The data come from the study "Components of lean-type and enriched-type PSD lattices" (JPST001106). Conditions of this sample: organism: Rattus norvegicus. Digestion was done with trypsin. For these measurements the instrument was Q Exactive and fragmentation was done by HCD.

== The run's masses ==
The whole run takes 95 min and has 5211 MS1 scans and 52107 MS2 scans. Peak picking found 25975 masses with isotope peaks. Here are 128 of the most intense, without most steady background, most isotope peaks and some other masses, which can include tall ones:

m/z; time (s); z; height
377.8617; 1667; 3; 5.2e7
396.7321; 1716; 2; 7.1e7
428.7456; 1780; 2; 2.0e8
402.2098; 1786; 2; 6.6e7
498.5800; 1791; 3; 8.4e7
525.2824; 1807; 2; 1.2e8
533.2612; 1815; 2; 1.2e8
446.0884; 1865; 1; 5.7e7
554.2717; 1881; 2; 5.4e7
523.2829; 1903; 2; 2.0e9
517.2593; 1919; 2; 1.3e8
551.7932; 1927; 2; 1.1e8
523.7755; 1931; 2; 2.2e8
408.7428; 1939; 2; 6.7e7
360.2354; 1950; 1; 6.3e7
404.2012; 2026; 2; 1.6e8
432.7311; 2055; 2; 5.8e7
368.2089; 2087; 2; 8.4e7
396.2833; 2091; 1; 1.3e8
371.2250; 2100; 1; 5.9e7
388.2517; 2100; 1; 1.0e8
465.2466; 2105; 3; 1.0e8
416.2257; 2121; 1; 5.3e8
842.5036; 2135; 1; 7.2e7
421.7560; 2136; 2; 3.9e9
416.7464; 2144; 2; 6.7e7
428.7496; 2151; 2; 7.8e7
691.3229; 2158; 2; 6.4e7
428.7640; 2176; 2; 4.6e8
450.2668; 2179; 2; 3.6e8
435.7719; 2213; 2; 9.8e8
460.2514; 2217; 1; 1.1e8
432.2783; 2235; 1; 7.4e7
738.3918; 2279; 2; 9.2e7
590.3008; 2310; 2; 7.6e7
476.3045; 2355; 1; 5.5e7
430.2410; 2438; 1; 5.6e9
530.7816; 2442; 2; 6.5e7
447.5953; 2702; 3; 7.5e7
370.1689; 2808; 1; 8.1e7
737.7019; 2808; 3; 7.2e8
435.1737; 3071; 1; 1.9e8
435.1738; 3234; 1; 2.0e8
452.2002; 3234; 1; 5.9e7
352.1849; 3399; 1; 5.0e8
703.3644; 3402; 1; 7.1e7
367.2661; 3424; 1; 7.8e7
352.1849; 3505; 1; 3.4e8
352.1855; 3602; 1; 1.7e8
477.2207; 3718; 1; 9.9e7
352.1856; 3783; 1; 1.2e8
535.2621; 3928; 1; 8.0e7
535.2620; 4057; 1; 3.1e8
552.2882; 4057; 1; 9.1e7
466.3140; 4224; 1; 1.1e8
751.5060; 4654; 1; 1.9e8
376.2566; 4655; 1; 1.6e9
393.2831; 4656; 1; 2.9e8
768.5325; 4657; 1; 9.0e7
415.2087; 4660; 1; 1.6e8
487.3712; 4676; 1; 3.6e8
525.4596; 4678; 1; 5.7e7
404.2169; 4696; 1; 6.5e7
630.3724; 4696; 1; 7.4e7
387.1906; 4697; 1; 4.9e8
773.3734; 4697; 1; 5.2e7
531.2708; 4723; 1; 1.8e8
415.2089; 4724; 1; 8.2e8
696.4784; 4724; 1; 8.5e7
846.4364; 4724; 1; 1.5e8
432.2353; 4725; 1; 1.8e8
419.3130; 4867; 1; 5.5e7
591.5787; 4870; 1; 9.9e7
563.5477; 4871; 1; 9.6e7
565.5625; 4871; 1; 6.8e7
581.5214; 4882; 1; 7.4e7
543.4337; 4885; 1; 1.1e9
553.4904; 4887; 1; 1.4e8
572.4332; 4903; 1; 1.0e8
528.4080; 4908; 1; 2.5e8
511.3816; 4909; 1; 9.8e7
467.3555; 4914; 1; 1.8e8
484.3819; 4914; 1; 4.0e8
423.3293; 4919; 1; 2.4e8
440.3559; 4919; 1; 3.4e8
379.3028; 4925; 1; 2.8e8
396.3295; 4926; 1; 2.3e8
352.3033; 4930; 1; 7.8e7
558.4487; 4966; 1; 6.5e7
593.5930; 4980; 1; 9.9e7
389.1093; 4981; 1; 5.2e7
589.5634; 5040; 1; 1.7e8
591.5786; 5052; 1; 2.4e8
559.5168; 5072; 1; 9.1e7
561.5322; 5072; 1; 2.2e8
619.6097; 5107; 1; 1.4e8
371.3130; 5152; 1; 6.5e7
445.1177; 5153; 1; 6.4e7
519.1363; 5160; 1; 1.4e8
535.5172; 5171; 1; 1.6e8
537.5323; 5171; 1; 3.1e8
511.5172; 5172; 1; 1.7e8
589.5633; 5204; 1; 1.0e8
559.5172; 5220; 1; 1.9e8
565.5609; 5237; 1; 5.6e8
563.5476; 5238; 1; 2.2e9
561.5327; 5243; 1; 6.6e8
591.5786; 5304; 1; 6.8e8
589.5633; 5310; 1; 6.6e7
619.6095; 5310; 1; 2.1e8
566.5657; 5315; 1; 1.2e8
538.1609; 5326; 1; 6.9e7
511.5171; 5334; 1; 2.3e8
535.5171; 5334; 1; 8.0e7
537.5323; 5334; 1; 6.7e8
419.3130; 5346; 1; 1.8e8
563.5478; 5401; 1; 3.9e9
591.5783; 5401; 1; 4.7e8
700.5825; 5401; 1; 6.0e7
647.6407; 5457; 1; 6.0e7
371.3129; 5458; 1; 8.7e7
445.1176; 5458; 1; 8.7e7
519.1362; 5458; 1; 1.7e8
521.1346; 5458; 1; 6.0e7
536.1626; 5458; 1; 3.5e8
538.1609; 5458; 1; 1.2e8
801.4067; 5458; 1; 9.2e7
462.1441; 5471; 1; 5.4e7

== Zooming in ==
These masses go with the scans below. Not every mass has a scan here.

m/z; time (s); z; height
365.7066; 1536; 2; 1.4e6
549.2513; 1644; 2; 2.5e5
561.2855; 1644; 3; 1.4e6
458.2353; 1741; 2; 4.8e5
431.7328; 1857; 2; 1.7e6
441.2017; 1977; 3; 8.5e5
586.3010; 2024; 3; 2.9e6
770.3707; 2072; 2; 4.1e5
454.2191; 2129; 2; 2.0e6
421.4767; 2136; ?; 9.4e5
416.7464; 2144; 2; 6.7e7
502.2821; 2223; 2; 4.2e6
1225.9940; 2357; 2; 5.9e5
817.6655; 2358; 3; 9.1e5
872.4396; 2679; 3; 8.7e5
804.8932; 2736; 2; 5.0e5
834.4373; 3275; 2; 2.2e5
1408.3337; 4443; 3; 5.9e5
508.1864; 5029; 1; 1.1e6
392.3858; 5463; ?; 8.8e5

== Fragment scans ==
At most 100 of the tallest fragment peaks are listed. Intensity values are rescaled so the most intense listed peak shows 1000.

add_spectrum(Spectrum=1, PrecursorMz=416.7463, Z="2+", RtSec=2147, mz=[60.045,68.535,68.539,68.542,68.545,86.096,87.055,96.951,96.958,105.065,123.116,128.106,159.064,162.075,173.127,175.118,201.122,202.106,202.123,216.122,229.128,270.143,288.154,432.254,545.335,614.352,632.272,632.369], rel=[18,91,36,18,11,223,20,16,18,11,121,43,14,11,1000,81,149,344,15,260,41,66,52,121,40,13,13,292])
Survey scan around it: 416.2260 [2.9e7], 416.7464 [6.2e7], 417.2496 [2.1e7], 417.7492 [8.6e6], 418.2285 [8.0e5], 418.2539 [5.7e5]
Peak identities: 173.127 is a2, 632.369 is y6, 86.096 is immonium L/I, 201.122 is b2, 432.254 is y4, 175.118 is y1, 270.143 is b3-H2O, 288.154 is b3, 229.128 is y2-NH3, 545.335 is y5, 60.045 is a1, 202.123 is b2 iso1, 614.352 is y6-H2O
Matches:
* SISISVAR: 80%
* anything else: 20%

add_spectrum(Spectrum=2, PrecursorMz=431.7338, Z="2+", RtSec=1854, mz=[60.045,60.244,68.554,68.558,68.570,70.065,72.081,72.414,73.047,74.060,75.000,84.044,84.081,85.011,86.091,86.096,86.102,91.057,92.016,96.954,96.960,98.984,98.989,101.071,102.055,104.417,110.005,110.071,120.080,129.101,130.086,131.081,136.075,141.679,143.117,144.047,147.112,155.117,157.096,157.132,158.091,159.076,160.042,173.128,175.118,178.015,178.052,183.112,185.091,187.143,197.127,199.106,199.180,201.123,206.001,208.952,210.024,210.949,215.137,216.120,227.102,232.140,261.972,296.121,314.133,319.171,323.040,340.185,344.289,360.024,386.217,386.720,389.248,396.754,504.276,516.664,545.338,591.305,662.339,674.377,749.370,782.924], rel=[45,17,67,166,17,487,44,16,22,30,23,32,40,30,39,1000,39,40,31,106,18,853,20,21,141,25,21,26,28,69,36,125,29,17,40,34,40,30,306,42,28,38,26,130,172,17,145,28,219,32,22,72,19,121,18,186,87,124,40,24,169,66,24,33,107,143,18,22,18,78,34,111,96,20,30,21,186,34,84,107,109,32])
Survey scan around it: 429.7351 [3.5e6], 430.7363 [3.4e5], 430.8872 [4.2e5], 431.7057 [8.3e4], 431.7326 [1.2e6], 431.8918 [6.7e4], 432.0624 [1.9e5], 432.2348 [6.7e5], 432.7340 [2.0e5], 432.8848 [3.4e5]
Peak identities: 86.096 is immonium L/I, 175.118 is y1, 173.128 is a2, 201.123 is b2, 749.370 is y7, 389.248 is y3, 662.339 is y6, 60.045 is immonium S, 591.305 is y5, 504.276 is y4, 74.060 is immonium T, 158.091 is y1-NH3, 183.112 is b2-H2O
Matches:
* LSASDTLR: 99%

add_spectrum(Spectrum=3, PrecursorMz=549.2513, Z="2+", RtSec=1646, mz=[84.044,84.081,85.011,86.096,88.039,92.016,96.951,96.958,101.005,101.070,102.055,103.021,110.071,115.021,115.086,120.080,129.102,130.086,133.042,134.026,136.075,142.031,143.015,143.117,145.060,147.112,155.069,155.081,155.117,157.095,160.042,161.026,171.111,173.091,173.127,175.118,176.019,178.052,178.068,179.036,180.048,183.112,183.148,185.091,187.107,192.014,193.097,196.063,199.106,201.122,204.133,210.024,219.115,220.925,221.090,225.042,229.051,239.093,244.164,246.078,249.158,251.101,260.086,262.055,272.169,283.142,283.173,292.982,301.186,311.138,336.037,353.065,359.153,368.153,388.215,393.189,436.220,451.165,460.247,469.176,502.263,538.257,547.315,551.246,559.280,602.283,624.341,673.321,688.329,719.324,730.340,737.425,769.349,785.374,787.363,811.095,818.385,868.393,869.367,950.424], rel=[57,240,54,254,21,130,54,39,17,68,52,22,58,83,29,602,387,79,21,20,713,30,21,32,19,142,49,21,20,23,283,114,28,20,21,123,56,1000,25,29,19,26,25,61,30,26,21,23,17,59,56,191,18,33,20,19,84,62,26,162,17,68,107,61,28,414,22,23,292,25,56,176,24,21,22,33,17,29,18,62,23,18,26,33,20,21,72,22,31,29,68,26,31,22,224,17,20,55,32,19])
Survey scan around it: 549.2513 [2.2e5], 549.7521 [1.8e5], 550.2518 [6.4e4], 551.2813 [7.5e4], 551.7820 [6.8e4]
Peak identities: 136.075 is immonium Y, 120.080 is immonium F, 283.142 is a2, 129.102 is y1-H2O, 301.186 is y3, 84.081 is immonium K-NH3, 787.363 is y11, 147.112 is y1, 130.086 is y1-NH3, 730.340 is y10, 204.133 is y2, 769.349 is y11-H2O, 187.107 is y2-NH3, 311.138 is b2, 502.263 is y6, 283.173 is y3-H2O, 673.321 is y9, 388.215 is y4, 368.153 is b3, 559.280 is y7, 950.424 is y12
Matches:
* FYGGGGGGGSPGK: 99%

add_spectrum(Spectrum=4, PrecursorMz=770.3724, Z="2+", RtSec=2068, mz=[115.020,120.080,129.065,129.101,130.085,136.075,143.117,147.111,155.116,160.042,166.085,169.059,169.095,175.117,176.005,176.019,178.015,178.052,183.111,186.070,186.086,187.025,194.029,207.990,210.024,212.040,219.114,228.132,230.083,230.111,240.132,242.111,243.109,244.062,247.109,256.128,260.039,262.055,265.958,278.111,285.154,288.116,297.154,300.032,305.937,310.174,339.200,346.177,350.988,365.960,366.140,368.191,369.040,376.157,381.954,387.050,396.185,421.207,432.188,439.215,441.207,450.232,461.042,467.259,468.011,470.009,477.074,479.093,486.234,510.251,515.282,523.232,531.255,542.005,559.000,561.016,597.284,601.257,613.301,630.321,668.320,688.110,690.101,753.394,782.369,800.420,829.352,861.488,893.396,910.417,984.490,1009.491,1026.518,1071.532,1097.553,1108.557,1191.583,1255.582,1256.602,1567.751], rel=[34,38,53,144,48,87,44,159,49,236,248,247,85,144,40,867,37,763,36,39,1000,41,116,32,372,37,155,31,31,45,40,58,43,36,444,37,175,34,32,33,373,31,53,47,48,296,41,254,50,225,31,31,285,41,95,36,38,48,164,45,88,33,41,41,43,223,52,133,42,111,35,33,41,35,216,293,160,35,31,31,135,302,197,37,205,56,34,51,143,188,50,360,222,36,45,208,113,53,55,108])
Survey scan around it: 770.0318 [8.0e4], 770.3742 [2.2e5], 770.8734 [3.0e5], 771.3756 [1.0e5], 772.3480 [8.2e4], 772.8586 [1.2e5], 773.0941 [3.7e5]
Peak identities: 186.086 is b2, 285.154 is b3, 1009.491 is y9, 310.174 is y2, 346.177 is int(VM[Oxidation]V), 169.059 is b2-NH3, 1108.557 is y10, 782.369 is y7, 910.417 is y8, 432.188 is b4, 597.284 is y5, 147.111 is y1, 129.101 is y1-H2O, 893.396 is y8-NH3, 668.320 is y6, 510.251 is y4, 136.075 is immonium Y, 1255.582 is y11, 421.207 is y3-H2O, 130.085 is y1-NH3, 439.215 is y3, 230.111 is int(ASA), 467.259 is b5-CH4SO, 531.255 is b5, 630.321 is b6, 613.301 is b6-NH3, 288.116 is int(SAE), 368.191 is b4-CH4SO
Matches:
* GQVM[Oxidation]VVQNASAEYK: 99%

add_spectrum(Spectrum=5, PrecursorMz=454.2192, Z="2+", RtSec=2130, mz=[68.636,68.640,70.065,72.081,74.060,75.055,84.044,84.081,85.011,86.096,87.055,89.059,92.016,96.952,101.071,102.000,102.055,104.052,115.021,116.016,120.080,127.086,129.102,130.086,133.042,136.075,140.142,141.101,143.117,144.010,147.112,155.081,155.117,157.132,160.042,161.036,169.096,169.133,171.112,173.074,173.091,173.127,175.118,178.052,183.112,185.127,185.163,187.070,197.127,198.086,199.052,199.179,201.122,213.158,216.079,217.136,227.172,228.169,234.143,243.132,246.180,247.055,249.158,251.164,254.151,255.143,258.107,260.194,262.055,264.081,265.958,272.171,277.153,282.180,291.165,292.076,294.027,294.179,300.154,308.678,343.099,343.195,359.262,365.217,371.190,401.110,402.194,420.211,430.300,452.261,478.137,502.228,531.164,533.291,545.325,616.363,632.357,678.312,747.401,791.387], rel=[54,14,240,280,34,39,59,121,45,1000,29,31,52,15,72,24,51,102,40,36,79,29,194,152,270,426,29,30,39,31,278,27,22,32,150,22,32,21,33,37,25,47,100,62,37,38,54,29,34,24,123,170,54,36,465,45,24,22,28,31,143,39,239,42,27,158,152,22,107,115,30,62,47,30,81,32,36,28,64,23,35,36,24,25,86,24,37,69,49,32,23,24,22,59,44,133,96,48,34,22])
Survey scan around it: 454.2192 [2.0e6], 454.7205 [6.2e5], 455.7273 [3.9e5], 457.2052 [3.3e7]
Peak identities: 86.096 is immonium L/I, 72.081 is immonium V, 147.112 is y1, 133.042 is a1, 129.102 is y1-H2O, 130.086 is y1-NH3, 258.107 is int(ADA), 246.180 is y2, 616.363 is y6, 84.081 is immonium K-NH3, 264.081 is a2, 104.052 is immonium M, 371.190 is int(ADAL), 300.154 is int(DAL), 430.300 is y4, 545.325 is y5, 747.401 is y7, 292.076 is b2, 359.262 is y3, 478.137 is b4, 228.169 is y2-H2O, 531.164 is b5-H2O
Matches:
* C[Carbamidomethyl]MADALVK: 99%

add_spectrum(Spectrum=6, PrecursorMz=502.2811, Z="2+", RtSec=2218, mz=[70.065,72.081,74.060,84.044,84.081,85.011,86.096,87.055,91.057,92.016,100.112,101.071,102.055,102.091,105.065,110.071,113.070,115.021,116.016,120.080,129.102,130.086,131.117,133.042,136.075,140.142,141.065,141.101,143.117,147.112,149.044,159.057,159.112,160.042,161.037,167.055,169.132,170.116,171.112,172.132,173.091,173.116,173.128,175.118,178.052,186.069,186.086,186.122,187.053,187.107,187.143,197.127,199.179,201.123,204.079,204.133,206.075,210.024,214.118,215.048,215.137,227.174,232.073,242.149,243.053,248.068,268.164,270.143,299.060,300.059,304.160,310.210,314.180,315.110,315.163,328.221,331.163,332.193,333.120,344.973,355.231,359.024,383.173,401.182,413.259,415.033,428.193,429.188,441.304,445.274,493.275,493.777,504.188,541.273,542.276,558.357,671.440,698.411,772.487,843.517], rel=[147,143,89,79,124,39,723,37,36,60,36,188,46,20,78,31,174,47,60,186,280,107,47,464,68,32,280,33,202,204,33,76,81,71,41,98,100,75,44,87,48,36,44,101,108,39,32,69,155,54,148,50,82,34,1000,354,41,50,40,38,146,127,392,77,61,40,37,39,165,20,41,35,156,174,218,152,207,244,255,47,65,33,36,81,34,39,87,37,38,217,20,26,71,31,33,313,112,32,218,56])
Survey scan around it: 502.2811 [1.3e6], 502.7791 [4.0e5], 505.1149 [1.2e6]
Peak identities: 204.079 is a2, 86.096 is immonium L/I, 133.042 is a1, 232.073 is b2, 204.133 is y2, 558.357 is y5, 129.102 is y1-H2O, 333.120 is b3, 332.193 is y3, 315.163 is y3-NH3, 772.487 is y7, 445.274 is y4, 147.112 is y1, 101.071 is immonium Q, 315.110 is b3-H2O, 314.180 is y3-H2O, 328.221 is int(TIL), 187.143 is int(TI-CO), 215.137 is int(TI), 227.174 is int(IL), 84.081 is immonium K-NH3, 671.440 is y6, 130.086 is y1-NH3, 74.060 is immonium T, 428.193 is b4-H2O, 199.179 is int(IL-CO), 84.044 is immonium Q-NH3, 242.149 is int(LQ), 186.122 is y2-H2O, 355.231 is int(LLQ), 843.517 is y8, 187.107 is y2-NH3, 197.127 is int(TI-H2O), 173.091 is int(AT), 441.304 is int(TILL), 310.210 is int(TIL-H2O), 413.259 is y8-H2O^2, 186.086 is int(QG), 541.273 is b5-H2O, 493.275 is parent-H2O^2
Matches:
* C[Carbamidomethyl]ATILLQGK: 99%

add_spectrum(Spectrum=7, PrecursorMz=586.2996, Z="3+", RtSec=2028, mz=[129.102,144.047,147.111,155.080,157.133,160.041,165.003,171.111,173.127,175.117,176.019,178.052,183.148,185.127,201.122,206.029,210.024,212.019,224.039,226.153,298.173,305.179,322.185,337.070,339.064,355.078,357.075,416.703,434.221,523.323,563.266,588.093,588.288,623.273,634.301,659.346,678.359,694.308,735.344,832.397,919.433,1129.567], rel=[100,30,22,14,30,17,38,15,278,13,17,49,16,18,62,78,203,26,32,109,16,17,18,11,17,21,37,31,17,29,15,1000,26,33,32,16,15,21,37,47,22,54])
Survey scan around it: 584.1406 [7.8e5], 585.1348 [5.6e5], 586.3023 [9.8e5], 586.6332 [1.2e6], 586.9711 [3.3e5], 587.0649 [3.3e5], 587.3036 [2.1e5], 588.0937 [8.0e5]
Peak identities: 173.127 is a2, 129.102 is y1-H2O, 201.122 is b2, 1129.567 is y11, 832.397 is y8, 735.344 is y7, 634.301 is y6, 416.703 is y8^2, 523.323 is int(PKPLS), 919.433 is y9, 147.111 is y1, 434.221 is y4, 305.179 is y3, 298.173 is int(PLS), 563.266 is y5
Matches:
* SLSDPKPLSPTAEESAK: 99%

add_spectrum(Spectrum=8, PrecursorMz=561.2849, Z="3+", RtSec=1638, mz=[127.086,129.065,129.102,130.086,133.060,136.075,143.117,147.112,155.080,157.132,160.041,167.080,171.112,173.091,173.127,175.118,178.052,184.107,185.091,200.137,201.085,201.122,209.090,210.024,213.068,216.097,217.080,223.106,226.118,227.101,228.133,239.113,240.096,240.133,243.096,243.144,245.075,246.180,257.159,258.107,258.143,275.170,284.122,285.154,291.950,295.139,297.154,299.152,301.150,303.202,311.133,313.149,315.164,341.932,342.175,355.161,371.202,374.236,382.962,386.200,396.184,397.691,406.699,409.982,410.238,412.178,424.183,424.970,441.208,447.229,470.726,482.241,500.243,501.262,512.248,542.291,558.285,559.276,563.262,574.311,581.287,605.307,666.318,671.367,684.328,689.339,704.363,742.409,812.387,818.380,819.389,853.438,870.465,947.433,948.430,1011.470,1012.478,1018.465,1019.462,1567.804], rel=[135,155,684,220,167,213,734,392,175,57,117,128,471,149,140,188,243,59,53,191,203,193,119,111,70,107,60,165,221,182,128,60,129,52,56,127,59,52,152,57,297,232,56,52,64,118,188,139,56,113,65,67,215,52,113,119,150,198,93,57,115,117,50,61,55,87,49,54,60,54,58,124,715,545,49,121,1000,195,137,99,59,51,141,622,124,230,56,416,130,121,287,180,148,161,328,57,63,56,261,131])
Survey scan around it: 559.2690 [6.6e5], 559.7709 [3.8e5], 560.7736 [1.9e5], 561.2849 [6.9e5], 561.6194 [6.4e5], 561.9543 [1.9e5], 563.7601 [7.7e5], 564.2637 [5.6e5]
Peak identities: 558.285 is y5, 500.243 is b5, 129.102 is y1-H2O, 671.367 is y6, 501.262 is y4, 742.409 is y7, 147.112 is y1, 258.143 is y2-NH3, 275.170 is y2, 226.118 is b2-NH3, 130.086 is y1-NH3, 853.438 is y8-NH3, 257.159 is y2-H2O, 371.202 is b4, 870.465 is y8, 666.318 is b7-H2O, 299.152 is b6^2, 1567.804 is y15, 812.387 is b8, 240.096 is int(GAE-H2O), 243.144 is b2, 684.328 is b7, 355.161 is int(PEQ), 295.139 is int(PSQ-H2O), 397.691 is b8-H2O^2, 412.178 is int(GPEQ), 313.149 is int(PSQ), 441.208 is int(PSQQ), 470.726 is b9^2, 386.200 is y3-H2O, 258.107 is int(GAE), 284.122 is int(GPE), 406.699 is b8^2, 512.248 is int(PSQQA)
Matches:
* NKGAEPSQQALGPEQK: 99%

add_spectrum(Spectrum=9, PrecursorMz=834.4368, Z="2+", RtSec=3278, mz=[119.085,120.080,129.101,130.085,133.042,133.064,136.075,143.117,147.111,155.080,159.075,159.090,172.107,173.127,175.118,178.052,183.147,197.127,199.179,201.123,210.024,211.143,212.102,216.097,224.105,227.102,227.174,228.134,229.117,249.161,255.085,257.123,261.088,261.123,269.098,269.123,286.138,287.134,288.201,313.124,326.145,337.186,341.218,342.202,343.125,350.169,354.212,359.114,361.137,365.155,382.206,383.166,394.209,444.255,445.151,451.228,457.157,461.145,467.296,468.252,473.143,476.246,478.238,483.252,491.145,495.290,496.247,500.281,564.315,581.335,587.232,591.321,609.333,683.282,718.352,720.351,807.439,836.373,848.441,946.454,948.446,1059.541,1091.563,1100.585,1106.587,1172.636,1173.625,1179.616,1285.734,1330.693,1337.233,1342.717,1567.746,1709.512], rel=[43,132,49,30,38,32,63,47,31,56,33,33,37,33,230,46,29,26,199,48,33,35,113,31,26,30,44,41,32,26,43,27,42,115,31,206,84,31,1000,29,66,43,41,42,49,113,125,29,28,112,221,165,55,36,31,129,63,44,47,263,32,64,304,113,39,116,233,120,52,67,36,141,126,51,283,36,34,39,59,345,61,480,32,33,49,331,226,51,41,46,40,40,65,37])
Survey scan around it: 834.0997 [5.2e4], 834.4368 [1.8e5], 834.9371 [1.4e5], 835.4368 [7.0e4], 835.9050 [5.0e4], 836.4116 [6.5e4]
Peak identities: 288.201 is y2, 1059.541 is y9, 946.454 is y8, 1172.636 is y10, 478.238 is b7-H2O, 718.352 is y6, 468.252 is a7, 496.247 is b7, 175.118 is y1, 382.206 is int(PGGGL), 269.123 is b4, 199.179 is int(LI-CO), 383.166 is b6, 591.321 is b8-H2O, 609.333 is b8, 500.281 is y4, 495.290 is int(PGGGLI), 212.102 is b3, 483.252 is y4-NH3, 365.155 is b6-H2O, 581.335 is a8, 326.145 is b5, 155.080 is int(GP), 201.123 is int(ID-CO), 227.174 is int(LI), 342.202 is int(IID), 228.134 is int(GGL), 341.218 is int(GGLI), 1342.717 is y12, 229.117 is int(ID)
Matches:
* GGPGGGLIIIDSMPDIR: 99%

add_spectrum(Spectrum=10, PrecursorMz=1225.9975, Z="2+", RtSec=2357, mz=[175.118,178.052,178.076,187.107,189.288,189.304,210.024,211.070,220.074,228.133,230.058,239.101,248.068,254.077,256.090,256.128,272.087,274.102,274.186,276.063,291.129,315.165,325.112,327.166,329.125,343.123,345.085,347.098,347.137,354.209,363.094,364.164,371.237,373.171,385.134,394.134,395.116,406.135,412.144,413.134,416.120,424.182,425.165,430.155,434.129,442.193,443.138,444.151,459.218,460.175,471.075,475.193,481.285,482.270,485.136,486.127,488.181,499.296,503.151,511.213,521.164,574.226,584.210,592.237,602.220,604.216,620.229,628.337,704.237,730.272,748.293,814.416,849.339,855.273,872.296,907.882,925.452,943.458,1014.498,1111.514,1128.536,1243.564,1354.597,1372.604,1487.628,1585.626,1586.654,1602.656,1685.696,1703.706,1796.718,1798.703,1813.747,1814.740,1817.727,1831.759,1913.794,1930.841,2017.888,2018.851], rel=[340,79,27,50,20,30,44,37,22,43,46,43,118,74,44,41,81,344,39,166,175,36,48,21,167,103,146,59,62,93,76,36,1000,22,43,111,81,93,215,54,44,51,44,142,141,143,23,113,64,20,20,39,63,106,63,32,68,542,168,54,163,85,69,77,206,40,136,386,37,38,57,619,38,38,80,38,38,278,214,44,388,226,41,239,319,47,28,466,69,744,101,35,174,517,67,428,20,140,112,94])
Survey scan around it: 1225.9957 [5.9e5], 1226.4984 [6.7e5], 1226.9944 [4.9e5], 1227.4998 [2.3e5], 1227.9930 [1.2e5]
Peak identities: 371.237 is y3, 1703.706 is y14, 814.416 is y6, 499.296 is y4, 1814.740 is y15-NH3, 1602.656 is y13, 1831.759 is y15, 1128.536 is y9, 628.337 is y5, 274.102 is b3, 175.118 is y1, 1487.628 is y12, 943.458 is y7, 1372.604 is y11, 1243.564 is y10, 1014.498 is y8, 602.220 is b6-H2O, 1813.747 is y15-H2O, 503.151 is b5-H2O, 329.125 is int(C[Carbamidomethyl]SV-H2O), 276.063 is int(DC[Carbamidomethyl]), 521.164 is b5, 345.085 is int(DC[Carbamidomethyl]S-H2O), 430.155 is int(EDNA), 434.129 is b4, 1930.841 is y16, 620.229 is b6, 248.068 is int(C[Carbamidomethyl]S), 482.270 is y4-NH3, 406.135 is a4, 354.209 is y3-NH3, 592.237 is a6, 363.094 is int(DC[Carbamidomethyl]S), 1685.696 is y14-H2O, 481.285 is y4-H2O, 347.137 is int(C[Carbamidomethyl]SV), 347.098 is int(ADC[Carbamidomethyl]), 748.293 is b7, 187.107 is int(SV), 1585.626 is y13-NH3, 230.058 is int(C[Carbamidomethyl]S-H2O), 1111.514 is y9-NH3, 256.090 is b3-H2O, 416.120 is b4-H2O, 228.133 is int(VQ), 1354.597 is y11-H2O, 274.186 is y2, 475.193 is int(C[Carbamidomethyl]SVQ), 925.452 is y7-H2O, 849.339 is b8, 730.272 is b7-H2O, 315.165 is int(SVQ), 220.074 is int(C[Carbamidomethyl]S-CO), 1913.794 is y16-NH3
Matches:
* SADC[Carbamidomethyl]SVQTDDEDNAEWEQPVR: 99%

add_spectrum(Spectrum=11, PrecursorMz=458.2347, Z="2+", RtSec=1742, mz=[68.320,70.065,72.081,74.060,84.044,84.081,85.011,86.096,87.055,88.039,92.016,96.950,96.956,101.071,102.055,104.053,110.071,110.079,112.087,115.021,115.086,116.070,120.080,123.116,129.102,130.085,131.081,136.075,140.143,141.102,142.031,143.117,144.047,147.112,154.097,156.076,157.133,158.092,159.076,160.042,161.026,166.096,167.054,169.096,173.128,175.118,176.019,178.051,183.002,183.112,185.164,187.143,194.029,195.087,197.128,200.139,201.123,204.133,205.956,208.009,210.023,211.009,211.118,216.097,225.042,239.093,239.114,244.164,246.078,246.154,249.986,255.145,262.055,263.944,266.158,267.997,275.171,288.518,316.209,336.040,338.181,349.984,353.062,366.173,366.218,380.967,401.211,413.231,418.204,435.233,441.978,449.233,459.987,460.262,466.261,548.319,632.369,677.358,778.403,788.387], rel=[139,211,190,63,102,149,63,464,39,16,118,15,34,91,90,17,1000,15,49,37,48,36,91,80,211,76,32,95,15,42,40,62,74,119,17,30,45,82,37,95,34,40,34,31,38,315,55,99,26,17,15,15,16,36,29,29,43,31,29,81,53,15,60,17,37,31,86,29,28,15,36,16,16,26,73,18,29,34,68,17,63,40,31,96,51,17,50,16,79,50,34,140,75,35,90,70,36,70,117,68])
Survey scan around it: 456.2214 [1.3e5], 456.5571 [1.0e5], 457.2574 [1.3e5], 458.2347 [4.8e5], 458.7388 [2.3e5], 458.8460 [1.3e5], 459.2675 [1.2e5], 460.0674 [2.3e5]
Peak identities: 110.071 is immonium H, 86.096 is immonium L/I, 175.118 is y1, 70.065 is immonium P, 449.233 is parent-H2O^2, 778.403 is y6, 84.044 is immonium E-H2O, 136.075 is immonium Y, 102.055 is immonium E, 239.114 is b2, 158.092 is y1-NH3, 418.204 is y3-NH3, 548.319 is y4, 677.358 is y5, 338.181 is y2, 74.060 is immonium T, 211.118 is a2, 435.233 is y3, 112.087 is immonium R-NH3
Matches:
* HTELPYR: 99%

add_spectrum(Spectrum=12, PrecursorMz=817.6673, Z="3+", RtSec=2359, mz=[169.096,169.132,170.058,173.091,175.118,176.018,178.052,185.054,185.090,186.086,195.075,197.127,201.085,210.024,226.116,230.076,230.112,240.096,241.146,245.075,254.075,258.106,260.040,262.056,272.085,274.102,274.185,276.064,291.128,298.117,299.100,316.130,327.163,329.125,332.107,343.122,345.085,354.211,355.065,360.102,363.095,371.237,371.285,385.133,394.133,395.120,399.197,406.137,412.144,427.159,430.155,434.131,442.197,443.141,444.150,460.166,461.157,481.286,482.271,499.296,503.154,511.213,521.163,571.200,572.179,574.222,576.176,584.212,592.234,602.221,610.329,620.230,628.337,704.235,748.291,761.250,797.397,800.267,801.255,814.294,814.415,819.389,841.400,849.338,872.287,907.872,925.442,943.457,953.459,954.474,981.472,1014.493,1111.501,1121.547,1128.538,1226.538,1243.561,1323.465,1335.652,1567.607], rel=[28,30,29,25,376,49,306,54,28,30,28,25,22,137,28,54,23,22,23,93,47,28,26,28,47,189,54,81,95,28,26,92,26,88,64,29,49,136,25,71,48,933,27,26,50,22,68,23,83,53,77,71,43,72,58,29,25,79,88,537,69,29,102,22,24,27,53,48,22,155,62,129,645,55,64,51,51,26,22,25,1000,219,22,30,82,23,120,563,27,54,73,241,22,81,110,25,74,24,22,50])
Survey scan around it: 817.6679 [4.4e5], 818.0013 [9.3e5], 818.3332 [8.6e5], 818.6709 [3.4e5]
The same neutral mass as scan 10, at another charge and at about the same time. Shared peaks include scan 10's y3, y4, y5, y6, y7, y8, y9 and y10.
Peak identities: 814.415 is y6, 371.237 is y3, 628.337 is y5, 943.457 is y7, 499.296 is y4, 175.118 is y1, 1014.493 is y8, 274.102 is b3, 602.221 is b6-H2O, 354.211 is y3-NH3, 620.230 is b6, 925.442 is y7-H2O, 1128.538 is y9, 521.163 is b5, 245.075 is int(DE), 482.271 is y4-NH3, 276.064 is int(DC[Carbamidomethyl]), 481.286 is y4-H2O, 430.155 is int(EDNA), 1243.561 is y10, 434.131 is b4, 360.102 is int(DDE), 503.154 is b5-H2O, 399.197 is y6-NH3^2, 748.291 is b7, 332.107 is int(TDD), 610.329 is y5-H2O, 230.076 is int(DN), 274.185 is y2, 345.085 is int(DC[Carbamidomethyl]S-H2O), 363.095 is int(DC[Carbamidomethyl]S), 169.132 is int(PV-CO), 186.086 is int(NA), 849.338 is b8, 460.166 is int(QTDD), 258.106 is int(EQ), 226.116 is int(QP), 1226.538 is y10-NH3, 197.127 is int(PV), 173.091 is int(AE-CO), 1323.465 is b12, 230.112 is int(QT), 406.137 is a4, 907.872 is y15-NH3^2, 1111.501 is y9-NH3, 592.234 is a6, 240.096 is int(EQ-H2O), 201.085 is int(AE)
Matches:
* SADC[Carbamidomethyl]SVQTDDEDNAEWEQPVR: 99%

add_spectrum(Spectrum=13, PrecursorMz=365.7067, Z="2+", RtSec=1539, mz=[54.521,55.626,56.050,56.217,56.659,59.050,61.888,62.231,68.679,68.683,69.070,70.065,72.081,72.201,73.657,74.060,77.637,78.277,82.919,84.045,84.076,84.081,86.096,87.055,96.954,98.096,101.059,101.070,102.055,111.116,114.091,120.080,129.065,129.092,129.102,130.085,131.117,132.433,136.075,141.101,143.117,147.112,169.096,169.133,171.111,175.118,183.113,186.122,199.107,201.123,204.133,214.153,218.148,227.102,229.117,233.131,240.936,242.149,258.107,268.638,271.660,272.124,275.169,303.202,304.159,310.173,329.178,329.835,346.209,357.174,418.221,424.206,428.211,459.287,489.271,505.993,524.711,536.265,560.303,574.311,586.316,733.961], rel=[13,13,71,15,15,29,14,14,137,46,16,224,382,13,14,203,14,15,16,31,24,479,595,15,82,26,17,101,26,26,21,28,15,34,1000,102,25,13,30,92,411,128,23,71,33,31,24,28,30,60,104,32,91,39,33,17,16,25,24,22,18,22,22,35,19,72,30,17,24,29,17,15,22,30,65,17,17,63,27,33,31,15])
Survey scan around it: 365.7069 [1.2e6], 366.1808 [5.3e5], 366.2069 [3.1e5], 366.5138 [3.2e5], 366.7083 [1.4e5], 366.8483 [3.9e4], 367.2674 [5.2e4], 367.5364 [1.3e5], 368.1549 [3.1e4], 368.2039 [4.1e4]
Peak identities: 129.102 is y1-H2O, 86.096 is immonium L/I, 84.081 is immonium K-NH3, 143.117 is a2, 147.112 is y1, 204.133 is y2, 130.085 is y1-NH3, 101.070 is immonium Q, 171.111 is b2, 84.045 is immonium Q-NH3, 186.122 is y2-H2O, 560.303 is y5
Matches:
* LGLQDGK: 45%
* IDQAVGK: 15%
* anything else: 40%
The evidence is split between these peptides.

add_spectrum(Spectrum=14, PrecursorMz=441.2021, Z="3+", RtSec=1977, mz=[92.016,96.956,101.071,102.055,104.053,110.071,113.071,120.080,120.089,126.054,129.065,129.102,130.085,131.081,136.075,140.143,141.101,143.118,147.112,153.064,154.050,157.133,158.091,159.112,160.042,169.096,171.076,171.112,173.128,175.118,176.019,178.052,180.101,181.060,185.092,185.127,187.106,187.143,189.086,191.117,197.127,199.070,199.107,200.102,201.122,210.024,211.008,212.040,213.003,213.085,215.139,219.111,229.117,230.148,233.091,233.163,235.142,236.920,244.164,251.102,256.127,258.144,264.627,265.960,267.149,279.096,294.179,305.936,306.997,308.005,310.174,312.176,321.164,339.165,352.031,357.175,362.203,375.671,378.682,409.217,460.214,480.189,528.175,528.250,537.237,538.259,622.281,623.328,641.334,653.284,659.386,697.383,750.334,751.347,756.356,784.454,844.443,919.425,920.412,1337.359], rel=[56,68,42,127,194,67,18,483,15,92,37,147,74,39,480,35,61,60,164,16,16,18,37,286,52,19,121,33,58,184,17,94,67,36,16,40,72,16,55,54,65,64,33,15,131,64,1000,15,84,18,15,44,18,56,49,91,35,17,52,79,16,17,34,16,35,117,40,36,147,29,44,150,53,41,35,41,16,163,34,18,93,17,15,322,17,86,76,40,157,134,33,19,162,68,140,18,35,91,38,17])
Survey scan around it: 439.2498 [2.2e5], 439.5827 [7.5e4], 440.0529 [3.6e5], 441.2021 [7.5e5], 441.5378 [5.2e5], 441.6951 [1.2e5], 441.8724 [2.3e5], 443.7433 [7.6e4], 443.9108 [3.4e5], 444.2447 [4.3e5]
Peak identities: 136.075 is immonium Y, 528.250 is y4, 175.118 is y1, 641.334 is y5, 312.176 is y2, 756.356 is y6, 102.055 is a1, 460.214 is y7^2, 919.425 is y7, 110.071 is immonium H, 199.070 is b2-H2O, 189.086 is a2, 321.164 is y5^2, 623.328 is y5-H2O, 158.091 is y1-NH3, 378.682 is y6^2, 264.627 is y4^2
Matches:
* ESSVYDISEHR: 99%

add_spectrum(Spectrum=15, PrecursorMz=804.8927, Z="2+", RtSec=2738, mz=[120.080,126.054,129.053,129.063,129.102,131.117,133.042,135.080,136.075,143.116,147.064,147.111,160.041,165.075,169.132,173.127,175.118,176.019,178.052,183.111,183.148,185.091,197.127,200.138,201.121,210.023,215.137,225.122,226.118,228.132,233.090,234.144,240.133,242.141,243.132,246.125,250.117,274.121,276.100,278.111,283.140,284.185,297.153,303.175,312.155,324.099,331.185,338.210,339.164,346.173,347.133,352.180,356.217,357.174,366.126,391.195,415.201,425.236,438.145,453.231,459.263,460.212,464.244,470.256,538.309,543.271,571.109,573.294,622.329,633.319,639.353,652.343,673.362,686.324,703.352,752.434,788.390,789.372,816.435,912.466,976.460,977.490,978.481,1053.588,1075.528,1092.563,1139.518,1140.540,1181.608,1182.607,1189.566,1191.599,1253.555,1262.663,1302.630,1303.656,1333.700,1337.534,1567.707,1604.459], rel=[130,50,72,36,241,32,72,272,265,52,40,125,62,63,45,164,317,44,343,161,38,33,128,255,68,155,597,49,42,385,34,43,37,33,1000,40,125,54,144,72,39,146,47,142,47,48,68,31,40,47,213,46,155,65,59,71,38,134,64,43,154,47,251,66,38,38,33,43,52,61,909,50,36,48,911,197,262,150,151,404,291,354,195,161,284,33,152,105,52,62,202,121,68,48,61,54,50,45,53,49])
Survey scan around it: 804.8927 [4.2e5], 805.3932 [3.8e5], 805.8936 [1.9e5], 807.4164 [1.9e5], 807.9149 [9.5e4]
Peak identities: 243.132 is b2, 703.352 is y6, 639.353 is y6-CH4SO, 215.137 is a2, 912.466 is y8-CH4SO, 175.118 is y1, 976.460 is y8, 1075.528 is y9-CH4SO, 136.075 is immonium Y, 1189.566 is y10-CH4SO, 752.434 is y7-CH4SO, 356.217 is b3, 459.263 is y4, 1139.518 is y9, 816.435 is y7, 303.175 is y2, 133.042 is immonium C(cam), 391.195 is int(LNY), 1253.555 is y10, 470.256 is b4, 357.174 is int(ELN), 633.319 is b5, 225.122 is b2-H2O, 686.324 is y6-NH3, 352.180 is y6^2, 453.231 is b4-NH3, 339.164 is int(ELN-H2O), 338.210 is b3-H2O
Matches:
* LELNYC[Carbamidomethyl]IPM[Oxidation]GVQR: 99%

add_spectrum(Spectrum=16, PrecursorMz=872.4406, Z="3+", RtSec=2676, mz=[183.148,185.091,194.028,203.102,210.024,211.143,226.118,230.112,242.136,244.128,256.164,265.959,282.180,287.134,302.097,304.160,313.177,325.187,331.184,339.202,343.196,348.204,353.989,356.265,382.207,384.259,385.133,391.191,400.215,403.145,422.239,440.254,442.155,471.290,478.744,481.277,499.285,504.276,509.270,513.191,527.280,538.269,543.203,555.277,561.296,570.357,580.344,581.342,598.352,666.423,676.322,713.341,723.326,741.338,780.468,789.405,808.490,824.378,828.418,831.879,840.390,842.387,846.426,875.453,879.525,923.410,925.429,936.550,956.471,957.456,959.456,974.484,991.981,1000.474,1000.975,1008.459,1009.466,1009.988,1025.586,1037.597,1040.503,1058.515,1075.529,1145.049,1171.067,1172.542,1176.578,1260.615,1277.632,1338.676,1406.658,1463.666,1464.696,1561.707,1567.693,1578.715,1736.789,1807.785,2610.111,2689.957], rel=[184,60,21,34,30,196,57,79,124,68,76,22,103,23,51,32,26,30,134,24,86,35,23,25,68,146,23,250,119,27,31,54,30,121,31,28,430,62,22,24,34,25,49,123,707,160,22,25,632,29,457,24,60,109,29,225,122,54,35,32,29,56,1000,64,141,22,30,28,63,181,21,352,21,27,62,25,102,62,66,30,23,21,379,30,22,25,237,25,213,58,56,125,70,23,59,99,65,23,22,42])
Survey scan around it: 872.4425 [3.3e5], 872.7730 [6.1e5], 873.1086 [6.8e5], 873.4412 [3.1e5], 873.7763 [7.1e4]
Peak identities: 846.426 is y8, 561.296 is y5, 598.352 is b6, 676.322 is y6, 499.285 is b5, 1075.529 is y10, 974.484 is y9, 391.191 is y3, 1176.578 is y11, 789.405 is y7, 1277.632 is y12, 211.143 is int(PL), 183.148 is int(PL-CO), 957.456 is y9-NH3, 570.357 is a6, 384.259 is int(KGVV), 879.525 is b9, 555.277 is int(PLAGTD), 808.490 is b8, 471.290 is a5, 400.215 is b4, 282.180 is int(PLA), 1578.715 is y15, 343.196 is b3, 230.112 is int(TQ), 256.164 is int(GVV), 244.128 is y4-NH3^2, 382.207 is b4-H2O, 1736.789 is y17, 956.471 is y9-H2O, 504.276 is y4, 1000.975 is y20-NH3^2, 185.091 is int(TT-H2O), 1338.676 is b14, 1406.658 is y13, 302.097 is int(DGE), 828.418 is y8-H2O, 348.204 is b7^2, 203.102 is int(TT), 304.160 is y2, 831.879 is y16-NH3^2, 478.744 is y9-H2O^2, 325.187 is b3-H2O, 1037.597 is b11, 840.390 is y16^2, 936.550 is b10, 481.277 is b5-H2O, 1000.474 is y20-H2O^2, 403.145 is int(TDGE), 538.269 is y10^2, 339.202 is b7-H2O^2, 287.134 is y2-NH3, 580.344 is b6-H2O, 1058.515 is y10-NH3
Matches:
* VDKGVVPLAGTDGETTTQGLDGLSER: 99%

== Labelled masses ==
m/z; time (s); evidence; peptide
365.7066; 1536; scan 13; LGLQDGK (only a guess)
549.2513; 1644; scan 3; FYGGGGGGGSPGK
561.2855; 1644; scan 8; NKGAEPSQQALGPEQK
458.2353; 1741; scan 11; HTELPYR
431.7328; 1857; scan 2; LSASDTLR
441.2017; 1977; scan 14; ESSVYDISEHR
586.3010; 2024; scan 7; SLSDPKPLSPTAEESAK
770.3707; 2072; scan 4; GQVM[Oxidation]VVQNASAEYK
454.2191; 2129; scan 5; C[Carbamidomethyl]MADALVK
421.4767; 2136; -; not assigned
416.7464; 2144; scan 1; SISISVAR (uncertain)
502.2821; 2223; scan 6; C[Carbamidomethyl]ATILLQGK
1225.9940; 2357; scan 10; SADC[Carbamidomethyl]SVQTDDEDNAEWEQPVR
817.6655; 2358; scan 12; SADC[Carbamidomethyl]SVQTDDEDNAEWEQPVR
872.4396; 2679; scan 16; VDKGVVPLAGTDGETTTQGLDGLSER
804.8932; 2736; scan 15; LELNYC[Carbamidomethyl]IPM[Oxidation]GVQR
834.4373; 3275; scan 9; GGPGGGLIIIDSMPDIR
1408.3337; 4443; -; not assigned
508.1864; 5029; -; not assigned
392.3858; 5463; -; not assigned